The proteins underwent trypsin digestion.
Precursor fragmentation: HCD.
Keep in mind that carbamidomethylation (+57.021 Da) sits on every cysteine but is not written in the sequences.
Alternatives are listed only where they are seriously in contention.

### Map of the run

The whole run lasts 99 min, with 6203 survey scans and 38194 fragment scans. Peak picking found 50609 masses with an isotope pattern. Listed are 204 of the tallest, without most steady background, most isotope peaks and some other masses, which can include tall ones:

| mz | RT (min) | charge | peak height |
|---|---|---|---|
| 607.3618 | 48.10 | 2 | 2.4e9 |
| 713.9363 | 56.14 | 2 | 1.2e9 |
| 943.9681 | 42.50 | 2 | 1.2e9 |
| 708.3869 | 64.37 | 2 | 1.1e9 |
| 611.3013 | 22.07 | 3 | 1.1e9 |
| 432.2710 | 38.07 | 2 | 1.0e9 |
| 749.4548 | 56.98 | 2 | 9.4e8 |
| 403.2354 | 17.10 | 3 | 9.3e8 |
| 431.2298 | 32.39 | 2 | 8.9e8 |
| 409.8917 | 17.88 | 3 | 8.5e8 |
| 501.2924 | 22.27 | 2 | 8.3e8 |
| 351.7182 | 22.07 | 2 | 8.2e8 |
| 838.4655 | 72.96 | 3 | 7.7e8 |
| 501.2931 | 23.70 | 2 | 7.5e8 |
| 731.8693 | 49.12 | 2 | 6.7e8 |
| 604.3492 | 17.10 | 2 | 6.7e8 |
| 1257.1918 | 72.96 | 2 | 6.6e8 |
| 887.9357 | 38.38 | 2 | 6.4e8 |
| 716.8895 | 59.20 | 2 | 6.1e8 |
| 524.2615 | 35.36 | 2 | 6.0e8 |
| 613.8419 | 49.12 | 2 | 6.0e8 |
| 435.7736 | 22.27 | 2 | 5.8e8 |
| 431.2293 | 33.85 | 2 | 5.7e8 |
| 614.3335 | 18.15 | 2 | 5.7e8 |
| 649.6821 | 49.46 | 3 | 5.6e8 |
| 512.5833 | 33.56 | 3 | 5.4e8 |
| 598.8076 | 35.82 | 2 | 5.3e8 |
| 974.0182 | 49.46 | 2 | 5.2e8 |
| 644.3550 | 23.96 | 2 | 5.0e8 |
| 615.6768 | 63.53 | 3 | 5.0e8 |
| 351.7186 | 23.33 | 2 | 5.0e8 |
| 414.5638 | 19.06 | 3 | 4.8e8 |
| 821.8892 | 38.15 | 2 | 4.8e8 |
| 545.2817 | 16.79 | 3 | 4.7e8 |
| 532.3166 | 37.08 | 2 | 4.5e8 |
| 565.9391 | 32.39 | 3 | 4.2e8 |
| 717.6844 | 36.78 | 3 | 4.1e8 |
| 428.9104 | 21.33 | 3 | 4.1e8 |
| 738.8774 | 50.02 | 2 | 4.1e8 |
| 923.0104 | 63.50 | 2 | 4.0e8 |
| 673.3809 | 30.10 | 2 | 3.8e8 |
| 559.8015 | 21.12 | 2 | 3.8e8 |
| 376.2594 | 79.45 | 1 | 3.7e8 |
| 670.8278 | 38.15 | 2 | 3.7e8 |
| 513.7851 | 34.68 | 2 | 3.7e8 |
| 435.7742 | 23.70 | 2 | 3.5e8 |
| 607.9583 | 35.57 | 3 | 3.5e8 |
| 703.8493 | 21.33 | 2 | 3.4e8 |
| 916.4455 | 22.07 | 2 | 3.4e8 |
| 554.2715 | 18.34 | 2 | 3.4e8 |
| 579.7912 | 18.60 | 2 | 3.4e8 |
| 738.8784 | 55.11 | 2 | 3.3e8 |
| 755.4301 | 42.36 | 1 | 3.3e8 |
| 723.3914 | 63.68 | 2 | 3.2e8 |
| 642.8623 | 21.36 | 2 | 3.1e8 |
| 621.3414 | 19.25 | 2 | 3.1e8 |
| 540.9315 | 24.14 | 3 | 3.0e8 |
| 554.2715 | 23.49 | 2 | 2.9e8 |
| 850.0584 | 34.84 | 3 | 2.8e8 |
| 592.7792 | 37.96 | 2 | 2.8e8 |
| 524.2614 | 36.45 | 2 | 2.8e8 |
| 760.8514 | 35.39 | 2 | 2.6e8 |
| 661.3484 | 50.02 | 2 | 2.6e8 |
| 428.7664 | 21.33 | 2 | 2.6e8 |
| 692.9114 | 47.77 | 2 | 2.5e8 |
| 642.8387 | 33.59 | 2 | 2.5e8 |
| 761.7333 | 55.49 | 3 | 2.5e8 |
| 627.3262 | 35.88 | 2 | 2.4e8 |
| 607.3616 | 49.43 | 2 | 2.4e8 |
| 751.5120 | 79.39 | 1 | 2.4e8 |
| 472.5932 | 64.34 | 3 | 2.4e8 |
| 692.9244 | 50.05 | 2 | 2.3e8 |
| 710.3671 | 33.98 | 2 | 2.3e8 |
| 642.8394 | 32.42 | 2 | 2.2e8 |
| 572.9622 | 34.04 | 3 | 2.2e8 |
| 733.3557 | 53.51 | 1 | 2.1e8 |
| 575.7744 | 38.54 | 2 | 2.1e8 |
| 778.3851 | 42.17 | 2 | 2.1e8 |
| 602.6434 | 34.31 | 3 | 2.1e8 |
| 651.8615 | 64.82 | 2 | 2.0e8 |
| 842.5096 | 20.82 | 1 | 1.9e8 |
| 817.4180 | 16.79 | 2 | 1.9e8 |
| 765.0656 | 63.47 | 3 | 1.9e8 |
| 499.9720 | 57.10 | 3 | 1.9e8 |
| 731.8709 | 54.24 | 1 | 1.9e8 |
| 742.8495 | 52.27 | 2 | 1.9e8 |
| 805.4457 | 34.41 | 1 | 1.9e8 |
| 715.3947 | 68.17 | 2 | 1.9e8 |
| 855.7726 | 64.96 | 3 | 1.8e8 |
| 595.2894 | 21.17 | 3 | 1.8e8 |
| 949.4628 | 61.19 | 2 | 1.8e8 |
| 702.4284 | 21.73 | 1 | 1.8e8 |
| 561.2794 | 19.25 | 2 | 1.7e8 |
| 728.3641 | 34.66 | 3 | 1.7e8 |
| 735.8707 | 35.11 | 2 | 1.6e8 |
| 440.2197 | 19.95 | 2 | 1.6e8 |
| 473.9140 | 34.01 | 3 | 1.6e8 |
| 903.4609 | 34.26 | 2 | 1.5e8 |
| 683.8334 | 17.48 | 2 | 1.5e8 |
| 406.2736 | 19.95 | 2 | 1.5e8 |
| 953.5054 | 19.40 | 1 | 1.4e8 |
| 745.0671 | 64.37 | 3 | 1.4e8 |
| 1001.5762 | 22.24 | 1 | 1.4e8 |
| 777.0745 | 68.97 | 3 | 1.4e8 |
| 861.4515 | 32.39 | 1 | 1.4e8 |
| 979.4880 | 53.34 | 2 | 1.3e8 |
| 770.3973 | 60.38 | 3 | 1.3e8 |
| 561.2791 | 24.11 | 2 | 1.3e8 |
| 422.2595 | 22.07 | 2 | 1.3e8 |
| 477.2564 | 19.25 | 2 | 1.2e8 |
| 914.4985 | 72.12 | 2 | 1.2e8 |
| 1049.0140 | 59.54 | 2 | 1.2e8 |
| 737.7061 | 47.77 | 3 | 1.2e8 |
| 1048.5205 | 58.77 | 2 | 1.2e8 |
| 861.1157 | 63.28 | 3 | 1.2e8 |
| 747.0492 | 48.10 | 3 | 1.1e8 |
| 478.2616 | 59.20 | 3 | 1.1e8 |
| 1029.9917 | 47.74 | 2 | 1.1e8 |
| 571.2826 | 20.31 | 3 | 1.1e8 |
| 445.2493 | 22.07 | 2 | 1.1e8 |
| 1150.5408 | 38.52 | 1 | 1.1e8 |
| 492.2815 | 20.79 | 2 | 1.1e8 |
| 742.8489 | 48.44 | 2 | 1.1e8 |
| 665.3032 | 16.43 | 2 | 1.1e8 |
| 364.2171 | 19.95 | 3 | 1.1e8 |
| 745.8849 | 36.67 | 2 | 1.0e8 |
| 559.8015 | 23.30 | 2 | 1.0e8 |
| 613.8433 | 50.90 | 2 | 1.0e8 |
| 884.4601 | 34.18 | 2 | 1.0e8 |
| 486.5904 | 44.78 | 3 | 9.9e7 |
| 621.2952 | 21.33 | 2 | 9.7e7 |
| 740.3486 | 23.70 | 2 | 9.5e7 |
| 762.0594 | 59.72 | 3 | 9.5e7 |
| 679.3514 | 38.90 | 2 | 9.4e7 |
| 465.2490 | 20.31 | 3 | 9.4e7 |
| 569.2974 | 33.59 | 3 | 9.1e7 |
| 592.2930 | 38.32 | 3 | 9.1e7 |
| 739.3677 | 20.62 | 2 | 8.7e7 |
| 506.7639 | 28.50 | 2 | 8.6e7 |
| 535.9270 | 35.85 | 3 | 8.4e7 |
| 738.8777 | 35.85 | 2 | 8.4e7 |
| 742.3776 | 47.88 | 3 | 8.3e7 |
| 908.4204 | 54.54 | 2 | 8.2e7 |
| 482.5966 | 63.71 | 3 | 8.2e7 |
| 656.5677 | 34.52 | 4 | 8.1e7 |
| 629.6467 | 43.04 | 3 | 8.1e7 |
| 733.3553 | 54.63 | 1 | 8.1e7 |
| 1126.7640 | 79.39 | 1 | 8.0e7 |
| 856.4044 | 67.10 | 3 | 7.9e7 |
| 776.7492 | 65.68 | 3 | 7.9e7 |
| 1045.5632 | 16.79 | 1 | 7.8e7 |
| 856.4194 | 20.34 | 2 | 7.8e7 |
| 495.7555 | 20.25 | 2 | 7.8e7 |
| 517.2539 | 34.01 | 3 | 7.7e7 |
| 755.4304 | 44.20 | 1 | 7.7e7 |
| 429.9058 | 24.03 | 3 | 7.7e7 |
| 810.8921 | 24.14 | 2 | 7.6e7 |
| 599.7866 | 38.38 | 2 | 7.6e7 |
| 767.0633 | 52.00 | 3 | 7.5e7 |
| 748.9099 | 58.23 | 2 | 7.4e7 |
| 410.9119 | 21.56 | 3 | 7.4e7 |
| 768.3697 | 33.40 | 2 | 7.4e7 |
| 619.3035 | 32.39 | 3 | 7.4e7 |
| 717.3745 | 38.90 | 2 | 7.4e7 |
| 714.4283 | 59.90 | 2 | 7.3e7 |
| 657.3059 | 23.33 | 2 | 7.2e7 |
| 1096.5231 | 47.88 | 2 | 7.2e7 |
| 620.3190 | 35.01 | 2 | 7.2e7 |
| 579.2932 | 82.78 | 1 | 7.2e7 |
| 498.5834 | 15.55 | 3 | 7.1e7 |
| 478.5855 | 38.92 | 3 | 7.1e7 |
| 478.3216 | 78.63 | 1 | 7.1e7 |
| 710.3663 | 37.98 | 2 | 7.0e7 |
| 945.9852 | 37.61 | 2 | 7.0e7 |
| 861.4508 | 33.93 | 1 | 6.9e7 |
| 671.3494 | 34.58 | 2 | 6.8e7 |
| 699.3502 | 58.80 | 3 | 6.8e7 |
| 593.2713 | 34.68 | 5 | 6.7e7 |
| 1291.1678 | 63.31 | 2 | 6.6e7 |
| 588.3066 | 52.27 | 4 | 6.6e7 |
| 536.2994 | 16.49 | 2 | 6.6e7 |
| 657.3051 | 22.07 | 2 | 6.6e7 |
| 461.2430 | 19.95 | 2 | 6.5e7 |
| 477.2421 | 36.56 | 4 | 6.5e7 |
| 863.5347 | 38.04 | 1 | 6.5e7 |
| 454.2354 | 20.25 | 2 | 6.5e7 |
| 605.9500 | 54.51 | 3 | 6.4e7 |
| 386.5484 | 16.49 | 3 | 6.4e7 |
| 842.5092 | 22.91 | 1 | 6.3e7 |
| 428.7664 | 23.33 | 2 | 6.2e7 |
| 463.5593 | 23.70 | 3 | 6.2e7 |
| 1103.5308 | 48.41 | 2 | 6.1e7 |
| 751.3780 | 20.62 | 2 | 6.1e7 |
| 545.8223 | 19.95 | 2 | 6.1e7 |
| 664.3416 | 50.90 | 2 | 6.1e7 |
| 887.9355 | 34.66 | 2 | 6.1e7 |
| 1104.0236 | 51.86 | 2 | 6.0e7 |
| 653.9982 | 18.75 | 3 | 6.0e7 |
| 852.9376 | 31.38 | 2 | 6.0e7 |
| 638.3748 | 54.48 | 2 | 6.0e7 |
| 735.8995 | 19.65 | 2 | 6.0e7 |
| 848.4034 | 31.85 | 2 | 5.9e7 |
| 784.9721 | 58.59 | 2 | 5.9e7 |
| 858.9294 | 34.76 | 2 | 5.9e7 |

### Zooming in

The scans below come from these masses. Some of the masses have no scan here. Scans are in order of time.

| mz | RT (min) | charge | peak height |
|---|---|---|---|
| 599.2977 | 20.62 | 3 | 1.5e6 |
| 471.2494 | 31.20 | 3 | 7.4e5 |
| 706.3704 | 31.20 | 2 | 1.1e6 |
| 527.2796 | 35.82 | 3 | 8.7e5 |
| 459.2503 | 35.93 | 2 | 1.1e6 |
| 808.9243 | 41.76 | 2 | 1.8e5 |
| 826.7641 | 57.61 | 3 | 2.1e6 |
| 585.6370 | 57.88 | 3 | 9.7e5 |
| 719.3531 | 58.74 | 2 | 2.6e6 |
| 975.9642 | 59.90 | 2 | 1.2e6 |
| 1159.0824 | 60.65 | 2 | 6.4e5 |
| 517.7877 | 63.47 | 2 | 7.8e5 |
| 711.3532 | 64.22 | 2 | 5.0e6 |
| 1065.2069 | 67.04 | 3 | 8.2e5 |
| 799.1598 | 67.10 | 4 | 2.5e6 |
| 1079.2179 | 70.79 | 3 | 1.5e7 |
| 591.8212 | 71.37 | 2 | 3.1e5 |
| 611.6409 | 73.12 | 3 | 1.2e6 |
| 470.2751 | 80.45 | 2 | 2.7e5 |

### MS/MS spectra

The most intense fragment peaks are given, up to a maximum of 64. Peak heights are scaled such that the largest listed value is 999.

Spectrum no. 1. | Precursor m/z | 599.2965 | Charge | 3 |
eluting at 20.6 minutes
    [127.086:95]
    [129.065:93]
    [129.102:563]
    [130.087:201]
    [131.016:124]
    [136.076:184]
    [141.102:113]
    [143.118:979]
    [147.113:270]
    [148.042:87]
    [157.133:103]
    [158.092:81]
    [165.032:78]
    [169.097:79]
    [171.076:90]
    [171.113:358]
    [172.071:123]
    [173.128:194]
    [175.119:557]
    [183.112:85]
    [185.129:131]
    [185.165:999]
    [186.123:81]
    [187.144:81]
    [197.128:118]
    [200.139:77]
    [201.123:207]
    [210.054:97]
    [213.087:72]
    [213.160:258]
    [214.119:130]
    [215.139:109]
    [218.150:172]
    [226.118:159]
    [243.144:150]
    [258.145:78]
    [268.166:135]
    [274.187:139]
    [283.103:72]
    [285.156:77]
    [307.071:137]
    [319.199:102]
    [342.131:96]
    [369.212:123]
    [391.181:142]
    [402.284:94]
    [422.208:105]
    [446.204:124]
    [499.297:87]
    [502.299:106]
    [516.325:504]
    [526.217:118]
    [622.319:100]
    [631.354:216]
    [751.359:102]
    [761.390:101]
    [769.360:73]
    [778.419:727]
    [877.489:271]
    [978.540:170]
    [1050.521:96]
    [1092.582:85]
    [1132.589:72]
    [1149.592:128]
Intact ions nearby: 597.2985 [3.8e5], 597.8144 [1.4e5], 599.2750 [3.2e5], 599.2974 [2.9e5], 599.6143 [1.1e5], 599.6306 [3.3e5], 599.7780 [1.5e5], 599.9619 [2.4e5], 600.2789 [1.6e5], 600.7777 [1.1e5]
Ranking: none found

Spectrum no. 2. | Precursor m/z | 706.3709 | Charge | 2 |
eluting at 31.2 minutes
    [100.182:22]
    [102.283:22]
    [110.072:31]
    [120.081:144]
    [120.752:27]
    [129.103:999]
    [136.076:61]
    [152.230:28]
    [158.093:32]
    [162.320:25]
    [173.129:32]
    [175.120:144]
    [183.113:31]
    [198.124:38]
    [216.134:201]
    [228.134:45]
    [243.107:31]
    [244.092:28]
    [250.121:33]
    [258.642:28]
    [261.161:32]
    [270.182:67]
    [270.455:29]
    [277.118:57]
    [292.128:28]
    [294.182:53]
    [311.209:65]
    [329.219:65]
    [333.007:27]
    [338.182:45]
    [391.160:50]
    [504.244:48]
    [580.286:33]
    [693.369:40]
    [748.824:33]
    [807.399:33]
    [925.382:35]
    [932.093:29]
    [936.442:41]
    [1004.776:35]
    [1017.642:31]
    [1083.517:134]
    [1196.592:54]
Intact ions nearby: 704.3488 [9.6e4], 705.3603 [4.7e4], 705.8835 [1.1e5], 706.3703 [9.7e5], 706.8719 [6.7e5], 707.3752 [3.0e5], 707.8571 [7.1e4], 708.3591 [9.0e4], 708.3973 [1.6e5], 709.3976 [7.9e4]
Ranking: {"SKIFENLQNYR": "99%"}
Peak annotations: 175.120 is y1 +R | 338.182 is y2 +Y | 580.286 is y4 +QN | 693.369 is y5 +L | 807.399 is y6 +N | 936.442 is y7 +E | 1083.517 is y8 +F | 1196.592 is y9 +I | 216.134 is b2 +SK | 329.219 is b3 +I | 158.093 is y1-NH3 | 198.124 is b2-H2O | 311.209 is b3-H2O | 391.160 is internal FEN | 504.244 is internal IFEN | 120.081 is imm F | 136.076 is imm Y

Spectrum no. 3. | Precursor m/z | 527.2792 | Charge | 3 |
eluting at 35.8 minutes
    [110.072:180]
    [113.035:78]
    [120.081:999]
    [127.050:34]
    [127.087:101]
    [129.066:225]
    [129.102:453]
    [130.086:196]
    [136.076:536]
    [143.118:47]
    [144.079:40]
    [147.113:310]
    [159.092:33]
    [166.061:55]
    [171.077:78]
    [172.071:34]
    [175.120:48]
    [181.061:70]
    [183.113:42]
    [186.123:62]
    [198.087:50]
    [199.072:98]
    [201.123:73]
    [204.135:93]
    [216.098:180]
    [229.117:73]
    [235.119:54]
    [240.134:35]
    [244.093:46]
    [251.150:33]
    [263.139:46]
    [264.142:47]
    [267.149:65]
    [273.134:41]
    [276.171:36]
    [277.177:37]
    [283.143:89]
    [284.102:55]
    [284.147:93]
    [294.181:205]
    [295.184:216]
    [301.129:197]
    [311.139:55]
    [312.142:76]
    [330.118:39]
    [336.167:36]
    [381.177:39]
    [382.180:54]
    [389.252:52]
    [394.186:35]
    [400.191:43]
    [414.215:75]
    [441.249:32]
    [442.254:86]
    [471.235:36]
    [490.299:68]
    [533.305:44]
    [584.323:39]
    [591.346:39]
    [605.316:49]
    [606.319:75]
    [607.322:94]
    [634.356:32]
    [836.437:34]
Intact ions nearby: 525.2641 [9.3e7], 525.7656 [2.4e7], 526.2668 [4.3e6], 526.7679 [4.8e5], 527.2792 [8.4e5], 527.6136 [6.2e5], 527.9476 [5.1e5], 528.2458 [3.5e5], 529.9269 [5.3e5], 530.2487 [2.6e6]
Ranking: no peptide assigned

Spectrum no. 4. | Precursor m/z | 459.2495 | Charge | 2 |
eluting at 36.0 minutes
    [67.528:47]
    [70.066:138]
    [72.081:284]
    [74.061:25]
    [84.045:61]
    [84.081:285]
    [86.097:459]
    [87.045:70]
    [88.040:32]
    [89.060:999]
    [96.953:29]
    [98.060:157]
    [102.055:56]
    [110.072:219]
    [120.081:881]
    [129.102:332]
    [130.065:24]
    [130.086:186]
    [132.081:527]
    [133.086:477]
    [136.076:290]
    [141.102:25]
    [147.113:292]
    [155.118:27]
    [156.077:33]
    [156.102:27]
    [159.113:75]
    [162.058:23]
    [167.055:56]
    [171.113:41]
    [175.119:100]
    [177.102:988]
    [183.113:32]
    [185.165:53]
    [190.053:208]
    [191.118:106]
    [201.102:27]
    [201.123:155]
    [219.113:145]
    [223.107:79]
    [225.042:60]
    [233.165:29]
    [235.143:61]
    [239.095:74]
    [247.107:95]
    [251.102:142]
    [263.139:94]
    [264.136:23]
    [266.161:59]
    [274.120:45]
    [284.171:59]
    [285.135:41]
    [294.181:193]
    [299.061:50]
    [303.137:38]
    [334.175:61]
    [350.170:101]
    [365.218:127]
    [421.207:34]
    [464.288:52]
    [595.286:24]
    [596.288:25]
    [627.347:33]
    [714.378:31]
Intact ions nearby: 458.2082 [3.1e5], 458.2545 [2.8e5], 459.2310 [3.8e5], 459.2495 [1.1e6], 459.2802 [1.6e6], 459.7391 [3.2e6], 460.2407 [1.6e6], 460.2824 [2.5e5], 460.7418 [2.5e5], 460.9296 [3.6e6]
Ranking: {"[Acetyl]-M[Oxidation]LAIFHK": "98%"}
Peak annotations: 147.113 is y1 +K | 284.171 is y2 +H | 190.053 is b1 +[Acetyl]-M[Oxidation] | 303.137 is b2 +L | 129.102 is y1-H2O | 130.086 is y1-NH3 | 266.161 is y2-H2O | 162.058 is a1 | 84.081 is imm K-NH3 | 86.097 is imm L/I | 110.072 is imm H | 120.081 is imm F

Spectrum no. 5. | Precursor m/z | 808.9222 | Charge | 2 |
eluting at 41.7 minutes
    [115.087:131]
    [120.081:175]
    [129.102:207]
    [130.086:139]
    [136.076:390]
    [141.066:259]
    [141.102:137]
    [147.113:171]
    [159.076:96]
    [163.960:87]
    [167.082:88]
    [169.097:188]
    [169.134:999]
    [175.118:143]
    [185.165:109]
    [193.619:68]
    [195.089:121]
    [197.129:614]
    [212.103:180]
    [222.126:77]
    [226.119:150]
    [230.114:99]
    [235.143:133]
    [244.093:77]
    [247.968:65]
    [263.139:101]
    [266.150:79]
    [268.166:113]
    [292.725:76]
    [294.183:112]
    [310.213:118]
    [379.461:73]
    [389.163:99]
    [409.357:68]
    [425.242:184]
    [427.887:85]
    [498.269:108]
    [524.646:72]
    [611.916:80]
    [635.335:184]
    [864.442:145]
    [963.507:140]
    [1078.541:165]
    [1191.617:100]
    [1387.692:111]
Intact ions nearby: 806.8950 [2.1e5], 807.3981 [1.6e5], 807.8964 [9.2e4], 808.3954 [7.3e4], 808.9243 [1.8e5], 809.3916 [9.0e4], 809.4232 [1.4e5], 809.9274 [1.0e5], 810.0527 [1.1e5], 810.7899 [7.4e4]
Ranking: {"GTAPVIDVTQHGFFK": "99%"}
Peak annotations: 147.113 is y1 +K | 294.183 is y2 +F | 498.269 is y4 +GF | 635.335 is y5 +H | 864.442 is y7 +TQ | 963.507 is y8 +V | 1078.541 is y9 +D | 1191.617 is y10 +I | 159.076 is b2 +GT | 230.114 is b3 +A | 129.102 is y1-H2O | 130.086 is y1-NH3 | 141.066 is b2-H2O | 212.103 is b3-H2O | 268.166 is internal APV | 310.213 is internal PVI | 425.242 is internal PVID | 120.081 is imm F

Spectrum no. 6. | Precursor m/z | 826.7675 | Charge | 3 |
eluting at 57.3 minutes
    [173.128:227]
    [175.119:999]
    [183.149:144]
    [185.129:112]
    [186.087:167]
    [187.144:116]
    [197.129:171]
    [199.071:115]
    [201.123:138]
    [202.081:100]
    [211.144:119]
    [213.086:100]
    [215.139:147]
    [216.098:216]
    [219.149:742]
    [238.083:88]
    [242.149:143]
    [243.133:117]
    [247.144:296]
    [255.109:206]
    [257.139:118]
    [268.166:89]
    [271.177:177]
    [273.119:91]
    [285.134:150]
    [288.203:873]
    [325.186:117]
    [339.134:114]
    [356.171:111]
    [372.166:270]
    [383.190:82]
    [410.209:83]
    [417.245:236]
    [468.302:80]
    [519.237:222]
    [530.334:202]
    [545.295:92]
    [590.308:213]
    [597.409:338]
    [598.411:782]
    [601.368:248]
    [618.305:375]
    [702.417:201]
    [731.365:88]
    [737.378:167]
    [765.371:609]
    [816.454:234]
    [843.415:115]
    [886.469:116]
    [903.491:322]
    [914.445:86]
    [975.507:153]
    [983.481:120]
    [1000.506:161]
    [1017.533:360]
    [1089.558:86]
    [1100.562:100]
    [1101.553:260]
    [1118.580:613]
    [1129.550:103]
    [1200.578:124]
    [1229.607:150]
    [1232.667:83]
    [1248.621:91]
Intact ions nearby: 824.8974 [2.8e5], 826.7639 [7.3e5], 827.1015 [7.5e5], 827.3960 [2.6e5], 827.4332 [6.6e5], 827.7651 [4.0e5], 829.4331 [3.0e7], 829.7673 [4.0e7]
Ranking: {"FVYAHFPINASITNSNTAIEIR": "99%"}
Peak annotations: 175.119 is y1 +R | 288.203 is y2 +I | 417.245 is y3 +E | 530.334 is y4 +I | 601.368 is y5 +A | 702.417 is y6 +T | 816.454 is y7 +N | 903.491 is y8 +S | 1017.533 is y9 +N | 1118.580 is y10 +T | 247.144 is b2 +FV | 410.209 is b3 +Y | 618.305 is b5 +AH | 765.371 is b6 +F | 383.190 is b6^2+ | 975.507 is b8 +PI | 1089.558 is b9 +N | 271.177 is y2-NH3 | 886.469 is y8-NH3 | 1000.506 is y9-NH3 | 1100.562 is y10-H2O | 1101.553 is y10-NH3 | 1229.607 is b11-H2O | 219.149 is a2 | 590.308 is a5 | 737.378 is a6 | 173.128 is internal SI-CO | 183.149 is internal PI-CO | 185.129 is internal AI | 186.087 is internal NA | 187.144 is internal IT-CO | 197.129 is internal IT-H2O | 201.123 is internal SI | 202.081 is internal NS | 211.144 is internal PI | 215.139 is internal IT | 216.098 is internal TN | 243.133 is internal IE | 255.109 is internal NAS-H2O | 257.139 is internal HF-CO | 273.119 is internal NAS | 285.134 is internal HF | 325.186 is internal PIN | 356.171 is internal AHF | 372.166 is internal YAH | 519.237 is internal YAHF

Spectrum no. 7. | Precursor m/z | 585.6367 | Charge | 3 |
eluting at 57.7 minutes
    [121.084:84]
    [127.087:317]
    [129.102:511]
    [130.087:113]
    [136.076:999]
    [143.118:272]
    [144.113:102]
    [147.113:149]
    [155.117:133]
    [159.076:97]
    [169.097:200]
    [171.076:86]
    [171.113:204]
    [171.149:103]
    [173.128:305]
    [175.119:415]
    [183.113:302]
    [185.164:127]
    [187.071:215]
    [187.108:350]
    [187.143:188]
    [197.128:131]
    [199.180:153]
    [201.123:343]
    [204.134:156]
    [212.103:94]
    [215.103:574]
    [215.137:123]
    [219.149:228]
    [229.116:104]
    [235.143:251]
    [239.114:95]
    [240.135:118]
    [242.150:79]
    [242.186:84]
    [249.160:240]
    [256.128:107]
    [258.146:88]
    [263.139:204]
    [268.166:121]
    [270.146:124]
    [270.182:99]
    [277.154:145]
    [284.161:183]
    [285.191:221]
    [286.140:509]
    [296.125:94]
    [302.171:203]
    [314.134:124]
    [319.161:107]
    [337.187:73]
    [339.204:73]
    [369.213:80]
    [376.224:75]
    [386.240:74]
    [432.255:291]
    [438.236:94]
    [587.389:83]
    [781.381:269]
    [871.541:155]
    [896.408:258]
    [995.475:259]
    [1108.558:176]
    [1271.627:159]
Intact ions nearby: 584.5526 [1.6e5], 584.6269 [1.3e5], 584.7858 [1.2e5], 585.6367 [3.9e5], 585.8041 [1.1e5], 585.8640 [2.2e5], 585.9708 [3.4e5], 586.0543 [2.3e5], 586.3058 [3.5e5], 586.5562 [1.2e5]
Ranking: {"VDAVVYLVDAYDKER": "99%"}
Peak annotations: 175.119 is y1 +R | 432.255 is y3 +KE | 781.381 is y6 +AYD | 896.408 is y7 +D | 995.475 is y8 +V | 1108.558 is y9 +L | 1271.627 is y10 +Y | 215.103 is b2 +VD | 286.140 is b3 +A | 187.108 is a2 | 258.146 is a3 | 270.182 is internal AVV | 376.224 is internal VYL | 136.076 is imm Y

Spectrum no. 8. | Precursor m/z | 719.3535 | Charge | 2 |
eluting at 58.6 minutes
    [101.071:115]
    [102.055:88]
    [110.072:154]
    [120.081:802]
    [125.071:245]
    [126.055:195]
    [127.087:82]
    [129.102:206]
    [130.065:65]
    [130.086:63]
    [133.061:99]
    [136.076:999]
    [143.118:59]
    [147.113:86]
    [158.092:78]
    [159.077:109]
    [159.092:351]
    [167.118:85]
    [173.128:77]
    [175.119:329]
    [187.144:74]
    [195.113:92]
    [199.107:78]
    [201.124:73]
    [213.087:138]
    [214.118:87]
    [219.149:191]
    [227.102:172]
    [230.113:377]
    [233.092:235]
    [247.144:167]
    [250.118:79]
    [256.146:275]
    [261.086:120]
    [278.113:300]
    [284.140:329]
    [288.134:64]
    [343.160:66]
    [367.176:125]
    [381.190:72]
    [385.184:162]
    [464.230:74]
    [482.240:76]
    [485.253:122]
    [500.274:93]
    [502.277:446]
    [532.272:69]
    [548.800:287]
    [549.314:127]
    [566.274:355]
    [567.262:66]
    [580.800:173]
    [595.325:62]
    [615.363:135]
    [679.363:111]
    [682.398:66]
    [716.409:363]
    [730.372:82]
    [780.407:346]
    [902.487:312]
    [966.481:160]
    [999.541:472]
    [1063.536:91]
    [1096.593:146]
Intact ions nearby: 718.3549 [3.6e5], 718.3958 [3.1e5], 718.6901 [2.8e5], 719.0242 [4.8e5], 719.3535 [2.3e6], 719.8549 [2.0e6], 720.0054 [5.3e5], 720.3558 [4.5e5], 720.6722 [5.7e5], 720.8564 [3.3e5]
Ranking: {"YNPPWTIPM[Oxidation]FR": "99%"}
Peak annotations: 175.119 is y1 +R | 566.274 is y4 +PM[Oxidation]F | 679.363 is y5 +I | 780.407 is y6 +T | 966.481 is y7 +W | 1063.536 is y8 +P | 532.272 is y8^2+ | 580.800 is y9^2+ +P | 278.113 is b2 +YN | 158.092 is y1-NH3 | 502.277 is y4-CH4SO | 615.363 is y5-CH4SO | 716.409 is y6-CH4SO | 902.487 is y7-CH4SO | 999.541 is y8-CH4SO | 500.274 is y8-CH4SO^2+ | 1096.593 is y9-CH4SO | 548.800 is y9-CH4SO^2+ | 261.086 is b2-NH3 | 250.118 is a2 | 367.176 is internal PWT-H2O | 381.190 is internal PPW | 385.184 is internal PWT | 482.240 is internal PPWT | 595.325 is internal PPWTI | 120.081 is imm F | 136.076 is imm Y | 159.092 is imm W

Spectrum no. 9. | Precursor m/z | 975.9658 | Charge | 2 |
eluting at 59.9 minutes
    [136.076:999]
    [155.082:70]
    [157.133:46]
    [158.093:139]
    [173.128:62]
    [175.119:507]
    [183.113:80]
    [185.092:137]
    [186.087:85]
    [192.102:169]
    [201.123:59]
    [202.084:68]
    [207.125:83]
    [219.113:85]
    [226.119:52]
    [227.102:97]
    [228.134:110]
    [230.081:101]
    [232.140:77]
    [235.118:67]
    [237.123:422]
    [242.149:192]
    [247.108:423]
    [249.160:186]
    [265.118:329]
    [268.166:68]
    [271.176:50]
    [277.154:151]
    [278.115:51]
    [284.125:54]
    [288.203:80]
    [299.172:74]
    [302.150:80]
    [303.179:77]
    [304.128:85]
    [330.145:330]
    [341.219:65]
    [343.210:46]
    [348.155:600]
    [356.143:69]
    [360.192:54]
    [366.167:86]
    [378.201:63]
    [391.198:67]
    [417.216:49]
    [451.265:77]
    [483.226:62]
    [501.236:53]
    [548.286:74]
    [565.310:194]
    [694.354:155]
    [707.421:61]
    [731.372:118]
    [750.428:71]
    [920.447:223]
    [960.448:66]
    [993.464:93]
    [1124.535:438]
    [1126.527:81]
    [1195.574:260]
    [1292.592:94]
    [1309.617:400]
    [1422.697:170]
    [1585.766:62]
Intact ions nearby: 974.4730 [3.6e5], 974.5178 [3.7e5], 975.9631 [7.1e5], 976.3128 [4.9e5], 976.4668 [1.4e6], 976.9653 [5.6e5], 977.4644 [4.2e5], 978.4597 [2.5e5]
Ranking: {"YTTYLNAFGPEENYLR": "99%"}
Peak annotations: 175.119 is y1 +R | 288.203 is y2 +L | 451.265 is y3 +Y | 565.310 is y4 +N | 694.354 is y5 +E | 920.447 is y7 +PE | 1124.535 is y9 +FG | 1195.574 is y10 +A | 1309.617 is y11 +N | 1422.697 is y12 +L | 1585.766 is y13 +Y | 265.118 is b2 +YT | 366.167 is b3 +T | 158.093 is y1-NH3 | 271.176 is y2-NH3 | 548.286 is y4-NH3 | 960.448 is y8-NH3 | 1292.592 is y11-NH3 | 247.108 is b2-H2O | 348.155 is b3-H2O | 237.123 is a2 | 155.082 is internal GP | 186.087 is internal NA | 219.113 is internal AF | 227.102 is internal PE | 228.134 is internal LN | 249.160 is internal YL-CO | 277.154 is internal YL | 278.115 is internal NY | 284.125 is internal GPE | 299.172 is internal LNA | 302.150 is internal FGP | 356.143 is internal PEE | 360.192 is internal TYL-H2O | 378.201 is internal TYL | 391.198 is internal YLN | 136.076 is imm Y

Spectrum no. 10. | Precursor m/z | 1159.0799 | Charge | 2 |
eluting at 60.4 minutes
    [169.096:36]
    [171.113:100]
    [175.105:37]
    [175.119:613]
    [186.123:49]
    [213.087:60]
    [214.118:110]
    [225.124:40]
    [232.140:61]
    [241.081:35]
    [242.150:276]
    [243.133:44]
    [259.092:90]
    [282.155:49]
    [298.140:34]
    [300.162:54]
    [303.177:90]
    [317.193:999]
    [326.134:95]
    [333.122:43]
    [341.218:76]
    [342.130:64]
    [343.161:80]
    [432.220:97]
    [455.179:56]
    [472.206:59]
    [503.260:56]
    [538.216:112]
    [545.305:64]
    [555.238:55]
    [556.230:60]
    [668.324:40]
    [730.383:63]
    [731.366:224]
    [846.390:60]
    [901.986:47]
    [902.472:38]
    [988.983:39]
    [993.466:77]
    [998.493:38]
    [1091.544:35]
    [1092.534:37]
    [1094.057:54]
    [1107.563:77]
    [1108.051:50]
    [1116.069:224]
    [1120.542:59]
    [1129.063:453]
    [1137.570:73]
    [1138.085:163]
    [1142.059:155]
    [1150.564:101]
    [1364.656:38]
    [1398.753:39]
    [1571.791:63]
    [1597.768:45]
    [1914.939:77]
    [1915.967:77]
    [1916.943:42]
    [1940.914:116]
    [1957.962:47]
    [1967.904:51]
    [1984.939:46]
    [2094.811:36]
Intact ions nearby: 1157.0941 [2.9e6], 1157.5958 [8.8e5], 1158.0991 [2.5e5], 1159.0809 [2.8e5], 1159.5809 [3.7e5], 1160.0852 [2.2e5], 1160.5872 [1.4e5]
Ranking: none found

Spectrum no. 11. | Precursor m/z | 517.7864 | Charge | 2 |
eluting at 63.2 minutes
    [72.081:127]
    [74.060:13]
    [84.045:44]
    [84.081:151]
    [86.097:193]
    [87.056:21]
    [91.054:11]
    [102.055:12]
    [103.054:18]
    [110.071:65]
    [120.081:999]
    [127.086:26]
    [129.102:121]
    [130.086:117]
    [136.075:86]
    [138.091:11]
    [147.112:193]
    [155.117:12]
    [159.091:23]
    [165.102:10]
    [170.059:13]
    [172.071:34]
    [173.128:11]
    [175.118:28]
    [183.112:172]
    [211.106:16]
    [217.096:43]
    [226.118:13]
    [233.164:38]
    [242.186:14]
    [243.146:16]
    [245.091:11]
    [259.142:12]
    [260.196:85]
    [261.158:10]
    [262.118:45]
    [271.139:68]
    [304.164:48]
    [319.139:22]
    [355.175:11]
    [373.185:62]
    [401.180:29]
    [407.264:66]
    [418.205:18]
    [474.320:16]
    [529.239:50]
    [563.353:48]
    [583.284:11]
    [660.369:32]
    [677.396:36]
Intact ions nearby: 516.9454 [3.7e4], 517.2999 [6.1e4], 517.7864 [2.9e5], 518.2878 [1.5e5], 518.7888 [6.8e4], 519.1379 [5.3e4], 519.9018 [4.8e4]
Ranking: {"[Gln->pyro-Glu]-QVFNGVFLK": "99%"}
Peak annotations: 147.112 is y1 +K | 260.196 is y2 +L | 407.264 is y3 +F | 563.353 is y5 +GV | 677.396 is y6 +N | 211.106 is b2 +[Gln->pyro-Glu]-QV | 529.239 is b5 +FNG | 129.102 is y1-H2O | 130.086 is y1-NH3 | 242.186 is y2-H2O | 660.369 is y6-NH3 | 84.045 is a1 | 183.112 is a2 | 172.071 is internal NG | 233.164 is internal FL-CO | 261.158 is internal FL | 262.118 is internal FN | 271.139 is internal NGV | 304.164 is internal GVF | 319.139 is internal FNG | 418.205 is internal VFNG | 72.081 is imm V | 84.081 is imm K-NH3 | 86.097 is imm L/I | 87.056 is imm N | 120.081 is imm F

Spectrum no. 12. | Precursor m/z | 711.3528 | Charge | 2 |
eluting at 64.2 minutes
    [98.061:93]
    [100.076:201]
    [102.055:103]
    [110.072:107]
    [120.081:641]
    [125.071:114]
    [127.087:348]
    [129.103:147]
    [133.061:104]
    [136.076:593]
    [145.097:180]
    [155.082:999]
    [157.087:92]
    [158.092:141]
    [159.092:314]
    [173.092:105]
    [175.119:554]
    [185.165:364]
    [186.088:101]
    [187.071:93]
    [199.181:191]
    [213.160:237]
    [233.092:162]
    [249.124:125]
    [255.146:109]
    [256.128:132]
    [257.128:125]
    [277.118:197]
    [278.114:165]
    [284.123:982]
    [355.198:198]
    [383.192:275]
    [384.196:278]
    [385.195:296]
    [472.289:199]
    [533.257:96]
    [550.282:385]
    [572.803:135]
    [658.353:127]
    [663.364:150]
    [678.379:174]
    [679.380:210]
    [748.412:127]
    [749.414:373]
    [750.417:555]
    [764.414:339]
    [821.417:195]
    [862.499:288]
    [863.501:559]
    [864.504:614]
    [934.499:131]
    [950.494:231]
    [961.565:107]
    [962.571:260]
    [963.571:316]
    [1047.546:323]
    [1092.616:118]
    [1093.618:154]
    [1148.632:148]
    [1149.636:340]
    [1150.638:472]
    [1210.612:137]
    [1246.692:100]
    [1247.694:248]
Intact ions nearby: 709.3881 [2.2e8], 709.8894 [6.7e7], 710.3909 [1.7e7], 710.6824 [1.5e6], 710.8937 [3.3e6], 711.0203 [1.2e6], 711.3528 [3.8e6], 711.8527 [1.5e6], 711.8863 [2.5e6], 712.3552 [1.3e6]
Compared with scan 8, this peptide measures about 16.00 Da lighter. Recurring here: that scan's b2 and y1. Shifted by that mass: that scan's y4 to 550.282, y5 to 663.364, y6 to 764.414, y7 to 950.494, y8 to 1047.546.
Ranking: {"YNPPWTIPMFR": "99%"}
Peak annotations: 175.119 is y1 +R | 550.282 is y4 +PMF | 663.364 is y5 +I | 764.414 is y6 +T | 950.494 is y7 +W | 1047.546 is y8 +P | 572.803 is y9^2+ +P | 278.114 is b2 +YN | 158.092 is y1-NH3 | 533.257 is y4-NH3 | 120.081 is imm F | 136.076 is imm Y | 159.092 is imm W
Likely co-fragmented peptide: IVFELYADVTPR, charge 2, m/z 711.88; its peaks: 213.160 is b2 | 472.289 is y4 | 658.353 is y6 | 821.417 is y7 | 934.499 is y8 | 1210.612 is y10

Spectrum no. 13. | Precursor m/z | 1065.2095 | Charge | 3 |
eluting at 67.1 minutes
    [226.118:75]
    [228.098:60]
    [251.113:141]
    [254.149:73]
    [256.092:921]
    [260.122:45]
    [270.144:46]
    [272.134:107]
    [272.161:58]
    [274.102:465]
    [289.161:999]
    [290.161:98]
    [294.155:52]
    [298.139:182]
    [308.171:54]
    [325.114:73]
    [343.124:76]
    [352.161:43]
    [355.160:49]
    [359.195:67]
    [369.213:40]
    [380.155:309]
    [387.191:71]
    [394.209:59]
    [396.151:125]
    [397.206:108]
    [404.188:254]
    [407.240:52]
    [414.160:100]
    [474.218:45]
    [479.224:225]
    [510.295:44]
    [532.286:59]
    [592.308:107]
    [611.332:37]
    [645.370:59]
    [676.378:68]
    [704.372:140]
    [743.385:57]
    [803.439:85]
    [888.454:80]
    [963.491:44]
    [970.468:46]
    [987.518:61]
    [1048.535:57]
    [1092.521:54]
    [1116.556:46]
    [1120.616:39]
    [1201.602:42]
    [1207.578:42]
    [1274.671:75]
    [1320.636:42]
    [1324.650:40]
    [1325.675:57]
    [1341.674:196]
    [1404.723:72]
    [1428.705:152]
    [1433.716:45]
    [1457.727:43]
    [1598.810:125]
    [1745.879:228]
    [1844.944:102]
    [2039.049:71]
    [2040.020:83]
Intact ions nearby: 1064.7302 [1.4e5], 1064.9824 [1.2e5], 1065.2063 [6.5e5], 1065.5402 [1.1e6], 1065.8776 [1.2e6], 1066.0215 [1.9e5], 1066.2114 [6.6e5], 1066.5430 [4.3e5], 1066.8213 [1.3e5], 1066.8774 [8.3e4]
Ranking: {"DSAISATPAEVLGHVFGLSPQEVNELKN[Deamidated]NR": "98%"}
Peak annotations: 289.161 is y2 +NR | 404.188 is y3 +N[Deamidated] | 532.286 is y4 +K | 645.370 is y5 +L | 888.454 is y7 +NE | 987.518 is y8 +V | 1116.556 is y9 +E | 1341.674 is y11 +PQ | 1428.705 is y12 +S | 1598.810 is y14 +GL | 1745.879 is y15 +F | 1844.944 is y16 +V | 2039.049 is y18 +GH | 1274.671 is y23^2+ | 274.102 is b3 +DSA | 387.191 is b4 +I | 474.218 is b5 +S | 272.134 is y2-NH3 | 1324.650 is y11-NH3 | 256.092 is b3-H2O | 1201.602 is b24-H2O^2+ | 359.195 is a4 | 226.118 is internal PQ | 254.149 is internal SAI-H2O | 260.122 is internal SAT | 270.144 is internal ATP | 272.161 is internal SAI | 294.155 is internal GHV | 298.139 is internal PAE | 308.171 is internal LGH | 355.160 is internal PQE | 397.206 is internal PAEV | 407.240 is internal VLGH | 510.295 is internal PAEVL

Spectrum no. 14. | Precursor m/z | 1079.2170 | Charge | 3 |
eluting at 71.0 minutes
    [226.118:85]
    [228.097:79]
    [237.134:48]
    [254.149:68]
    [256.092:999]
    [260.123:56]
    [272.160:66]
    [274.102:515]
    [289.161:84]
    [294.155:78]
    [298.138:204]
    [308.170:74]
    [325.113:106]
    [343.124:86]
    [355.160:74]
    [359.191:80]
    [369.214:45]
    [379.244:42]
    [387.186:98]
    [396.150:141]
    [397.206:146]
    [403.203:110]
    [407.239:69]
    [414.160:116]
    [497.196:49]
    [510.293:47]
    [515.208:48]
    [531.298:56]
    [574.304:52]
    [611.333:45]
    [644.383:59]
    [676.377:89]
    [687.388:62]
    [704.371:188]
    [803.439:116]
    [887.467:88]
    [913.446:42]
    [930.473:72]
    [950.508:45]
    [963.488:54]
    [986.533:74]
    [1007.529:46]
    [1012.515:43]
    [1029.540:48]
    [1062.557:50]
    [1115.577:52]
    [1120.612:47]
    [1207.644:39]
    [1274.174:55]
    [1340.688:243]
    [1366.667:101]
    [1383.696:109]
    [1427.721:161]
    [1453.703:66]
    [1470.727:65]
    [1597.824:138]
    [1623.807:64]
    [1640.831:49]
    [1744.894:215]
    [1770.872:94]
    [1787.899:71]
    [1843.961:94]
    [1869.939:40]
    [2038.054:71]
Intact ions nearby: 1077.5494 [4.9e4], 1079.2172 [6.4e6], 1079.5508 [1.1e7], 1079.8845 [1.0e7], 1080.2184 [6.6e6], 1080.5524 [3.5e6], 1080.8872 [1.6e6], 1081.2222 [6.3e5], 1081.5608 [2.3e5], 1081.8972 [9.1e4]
Ranking: no peptide assigned

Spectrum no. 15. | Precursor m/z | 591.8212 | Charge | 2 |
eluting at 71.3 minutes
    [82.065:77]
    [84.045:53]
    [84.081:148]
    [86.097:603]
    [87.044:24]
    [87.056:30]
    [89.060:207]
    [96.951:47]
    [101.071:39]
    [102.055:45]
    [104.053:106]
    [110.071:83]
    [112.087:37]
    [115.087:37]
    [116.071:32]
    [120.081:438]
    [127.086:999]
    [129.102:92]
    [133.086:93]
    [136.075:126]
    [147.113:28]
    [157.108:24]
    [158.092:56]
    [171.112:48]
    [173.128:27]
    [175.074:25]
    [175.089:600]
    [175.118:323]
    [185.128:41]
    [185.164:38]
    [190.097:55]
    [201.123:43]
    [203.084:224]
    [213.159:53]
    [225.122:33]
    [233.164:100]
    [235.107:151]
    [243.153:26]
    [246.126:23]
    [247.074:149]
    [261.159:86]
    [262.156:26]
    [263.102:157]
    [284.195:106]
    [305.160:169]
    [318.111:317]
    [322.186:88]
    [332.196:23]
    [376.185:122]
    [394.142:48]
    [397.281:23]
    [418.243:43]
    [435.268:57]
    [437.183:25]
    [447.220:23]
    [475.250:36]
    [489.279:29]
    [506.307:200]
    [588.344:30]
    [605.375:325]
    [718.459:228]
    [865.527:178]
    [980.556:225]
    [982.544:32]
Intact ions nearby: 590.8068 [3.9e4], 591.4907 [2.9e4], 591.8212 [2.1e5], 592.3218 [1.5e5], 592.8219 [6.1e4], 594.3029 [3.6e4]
Ranking: {"AMDFLVALFR": "99%"}
Peak annotations: 175.118 is y1 +R | 322.186 is y2 +F | 435.268 is y3 +L | 506.307 is y4 +A | 605.375 is y5 +V | 718.459 is y6 +L | 865.527 is y7 +F | 980.556 is y8 +D | 203.084 is b2 +AM | 318.111 is b3 +D | 157.108 is y1-H2O | 158.092 is y1-NH3 | 305.160 is y2-NH3 | 418.243 is y3-NH3 | 489.279 is y4-NH3 | 588.344 is y5-NH3 | 175.089 is a2 | 171.112 is internal VA | 185.128 is internal AL | 185.164 is internal LV-CO | 213.159 is internal LV | 233.164 is internal FL-CO | 235.107 is internal DF-CO | 247.074 is internal MD | 261.159 is internal FL | 263.102 is internal DF | 284.195 is internal LVA | 332.196 is internal ALF | 376.185 is internal DFL | 394.142 is internal MDF | 397.281 is internal LVAL | 475.250 is internal DFLV | 86.097 is imm L/I | 104.053 is imm M | 112.087 is imm R-NH3 | 120.081 is imm F

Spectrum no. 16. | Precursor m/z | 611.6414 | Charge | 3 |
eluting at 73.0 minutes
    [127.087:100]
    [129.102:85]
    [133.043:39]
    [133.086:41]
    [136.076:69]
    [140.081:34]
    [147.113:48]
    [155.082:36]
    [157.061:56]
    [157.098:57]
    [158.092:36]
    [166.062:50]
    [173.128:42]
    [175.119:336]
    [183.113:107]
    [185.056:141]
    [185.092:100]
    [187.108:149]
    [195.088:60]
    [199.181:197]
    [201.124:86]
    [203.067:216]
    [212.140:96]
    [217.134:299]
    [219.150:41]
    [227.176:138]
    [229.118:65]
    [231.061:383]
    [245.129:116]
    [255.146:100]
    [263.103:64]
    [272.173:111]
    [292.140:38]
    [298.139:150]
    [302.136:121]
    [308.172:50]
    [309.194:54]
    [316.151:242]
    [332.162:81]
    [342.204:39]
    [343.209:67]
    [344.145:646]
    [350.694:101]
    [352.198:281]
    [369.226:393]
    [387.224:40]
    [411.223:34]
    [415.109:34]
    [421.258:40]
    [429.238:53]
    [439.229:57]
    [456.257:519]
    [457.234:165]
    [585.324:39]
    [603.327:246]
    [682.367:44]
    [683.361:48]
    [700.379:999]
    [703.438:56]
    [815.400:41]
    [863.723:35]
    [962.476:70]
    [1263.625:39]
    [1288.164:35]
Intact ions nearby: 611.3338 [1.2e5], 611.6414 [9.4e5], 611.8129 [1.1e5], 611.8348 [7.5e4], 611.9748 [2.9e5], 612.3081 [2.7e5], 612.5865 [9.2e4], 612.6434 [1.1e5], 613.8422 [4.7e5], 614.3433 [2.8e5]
Ranking: {"DDLLLSDVFDPFSPPR": "99%"}
Peak annotations: 175.119 is y1 +R | 272.173 is y2 +P | 369.226 is y3 +P | 456.257 is y4 +S | 603.327 is y5 +F | 700.379 is y6 +P | 350.694 is y6^2+ | 815.400 is y7 +D | 962.476 is y8 +F | 231.061 is b2 +DD | 344.145 is b3 +L | 457.234 is b4 +L | 158.092 is y1-NH3 | 255.146 is y2-NH3 | 352.198 is y3-NH3 | 439.229 is y4-NH3 | 585.324 is y5-H2O | 682.367 is y6-H2O | 683.361 is y6-NH3 | 203.067 is a2 | 316.151 is a3 | 429.238 is a4 | 157.098 is internal SP-CO | 173.128 is internal LS-CO | 183.113 is internal LS-H2O | 185.092 is internal SP | 199.181 is internal LL-CO | 201.124 is internal LS | 217.134 is internal PF-CO | 227.176 is internal LL | 229.118 is internal DL | 245.129 is internal PF | 263.103 is internal FD | 302.136 is internal SDV | 332.162 is internal PFS | 342.204 is internal DLL

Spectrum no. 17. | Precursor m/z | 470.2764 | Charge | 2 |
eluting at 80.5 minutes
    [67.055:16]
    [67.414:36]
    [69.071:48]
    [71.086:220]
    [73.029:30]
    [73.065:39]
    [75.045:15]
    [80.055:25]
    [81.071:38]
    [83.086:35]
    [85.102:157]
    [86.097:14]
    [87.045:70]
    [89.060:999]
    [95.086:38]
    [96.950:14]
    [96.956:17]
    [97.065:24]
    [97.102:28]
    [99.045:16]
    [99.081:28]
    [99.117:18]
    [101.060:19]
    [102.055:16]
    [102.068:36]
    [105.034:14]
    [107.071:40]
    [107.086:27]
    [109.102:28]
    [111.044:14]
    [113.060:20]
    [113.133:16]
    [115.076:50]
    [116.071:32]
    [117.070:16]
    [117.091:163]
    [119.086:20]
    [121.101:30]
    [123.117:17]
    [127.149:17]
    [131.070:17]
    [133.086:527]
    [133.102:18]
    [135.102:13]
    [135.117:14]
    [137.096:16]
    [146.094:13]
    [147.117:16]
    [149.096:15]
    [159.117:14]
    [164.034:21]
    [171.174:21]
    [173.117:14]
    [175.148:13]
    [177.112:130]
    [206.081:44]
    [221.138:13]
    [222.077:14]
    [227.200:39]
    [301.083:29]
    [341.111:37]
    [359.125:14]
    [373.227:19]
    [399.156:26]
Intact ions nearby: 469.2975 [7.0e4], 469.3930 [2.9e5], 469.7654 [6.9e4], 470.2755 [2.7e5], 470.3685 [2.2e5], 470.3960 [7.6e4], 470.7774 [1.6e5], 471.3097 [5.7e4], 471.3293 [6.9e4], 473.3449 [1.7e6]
Ranking: not identified

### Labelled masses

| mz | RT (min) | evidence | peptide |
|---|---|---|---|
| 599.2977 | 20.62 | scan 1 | unassigned |
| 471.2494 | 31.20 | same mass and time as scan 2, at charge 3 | SKIFENLQNYR |
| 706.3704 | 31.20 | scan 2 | SKIFENLQNYR |
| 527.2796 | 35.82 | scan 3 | unassigned |
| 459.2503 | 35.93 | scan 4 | [Acetyl]-M[Oxidation]LAIFHK |
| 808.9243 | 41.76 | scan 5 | GTAPVIDVTQHGFFK |
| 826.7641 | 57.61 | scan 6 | FVYAHFPINASITNSNTAIEIR |
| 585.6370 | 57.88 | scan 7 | VDAVVYLVDAYDKER |
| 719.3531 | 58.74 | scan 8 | YNPPWTIPM[Oxidation]FR |
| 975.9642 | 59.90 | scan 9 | YTTYLNAFGPEENYLR |
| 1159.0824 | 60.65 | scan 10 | unassigned |
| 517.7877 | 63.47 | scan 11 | [Gln->pyro-Glu]-QVFNGVFLK |
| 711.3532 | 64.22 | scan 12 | YNPPWTIPMFR |
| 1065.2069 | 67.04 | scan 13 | DSAISATPAEVLGHVFGLSPQEVNELKN[Deamidated]NR |
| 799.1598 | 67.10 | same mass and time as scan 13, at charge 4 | DSAISATPAEVLGHVFGLSPQEVNELKN[Deamidated]NR |
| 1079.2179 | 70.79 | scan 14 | unassigned |
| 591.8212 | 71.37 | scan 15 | AMDFLVALFR |
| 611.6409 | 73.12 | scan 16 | DDLLLSDVFDPFSPPR |
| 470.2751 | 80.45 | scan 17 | unassigned |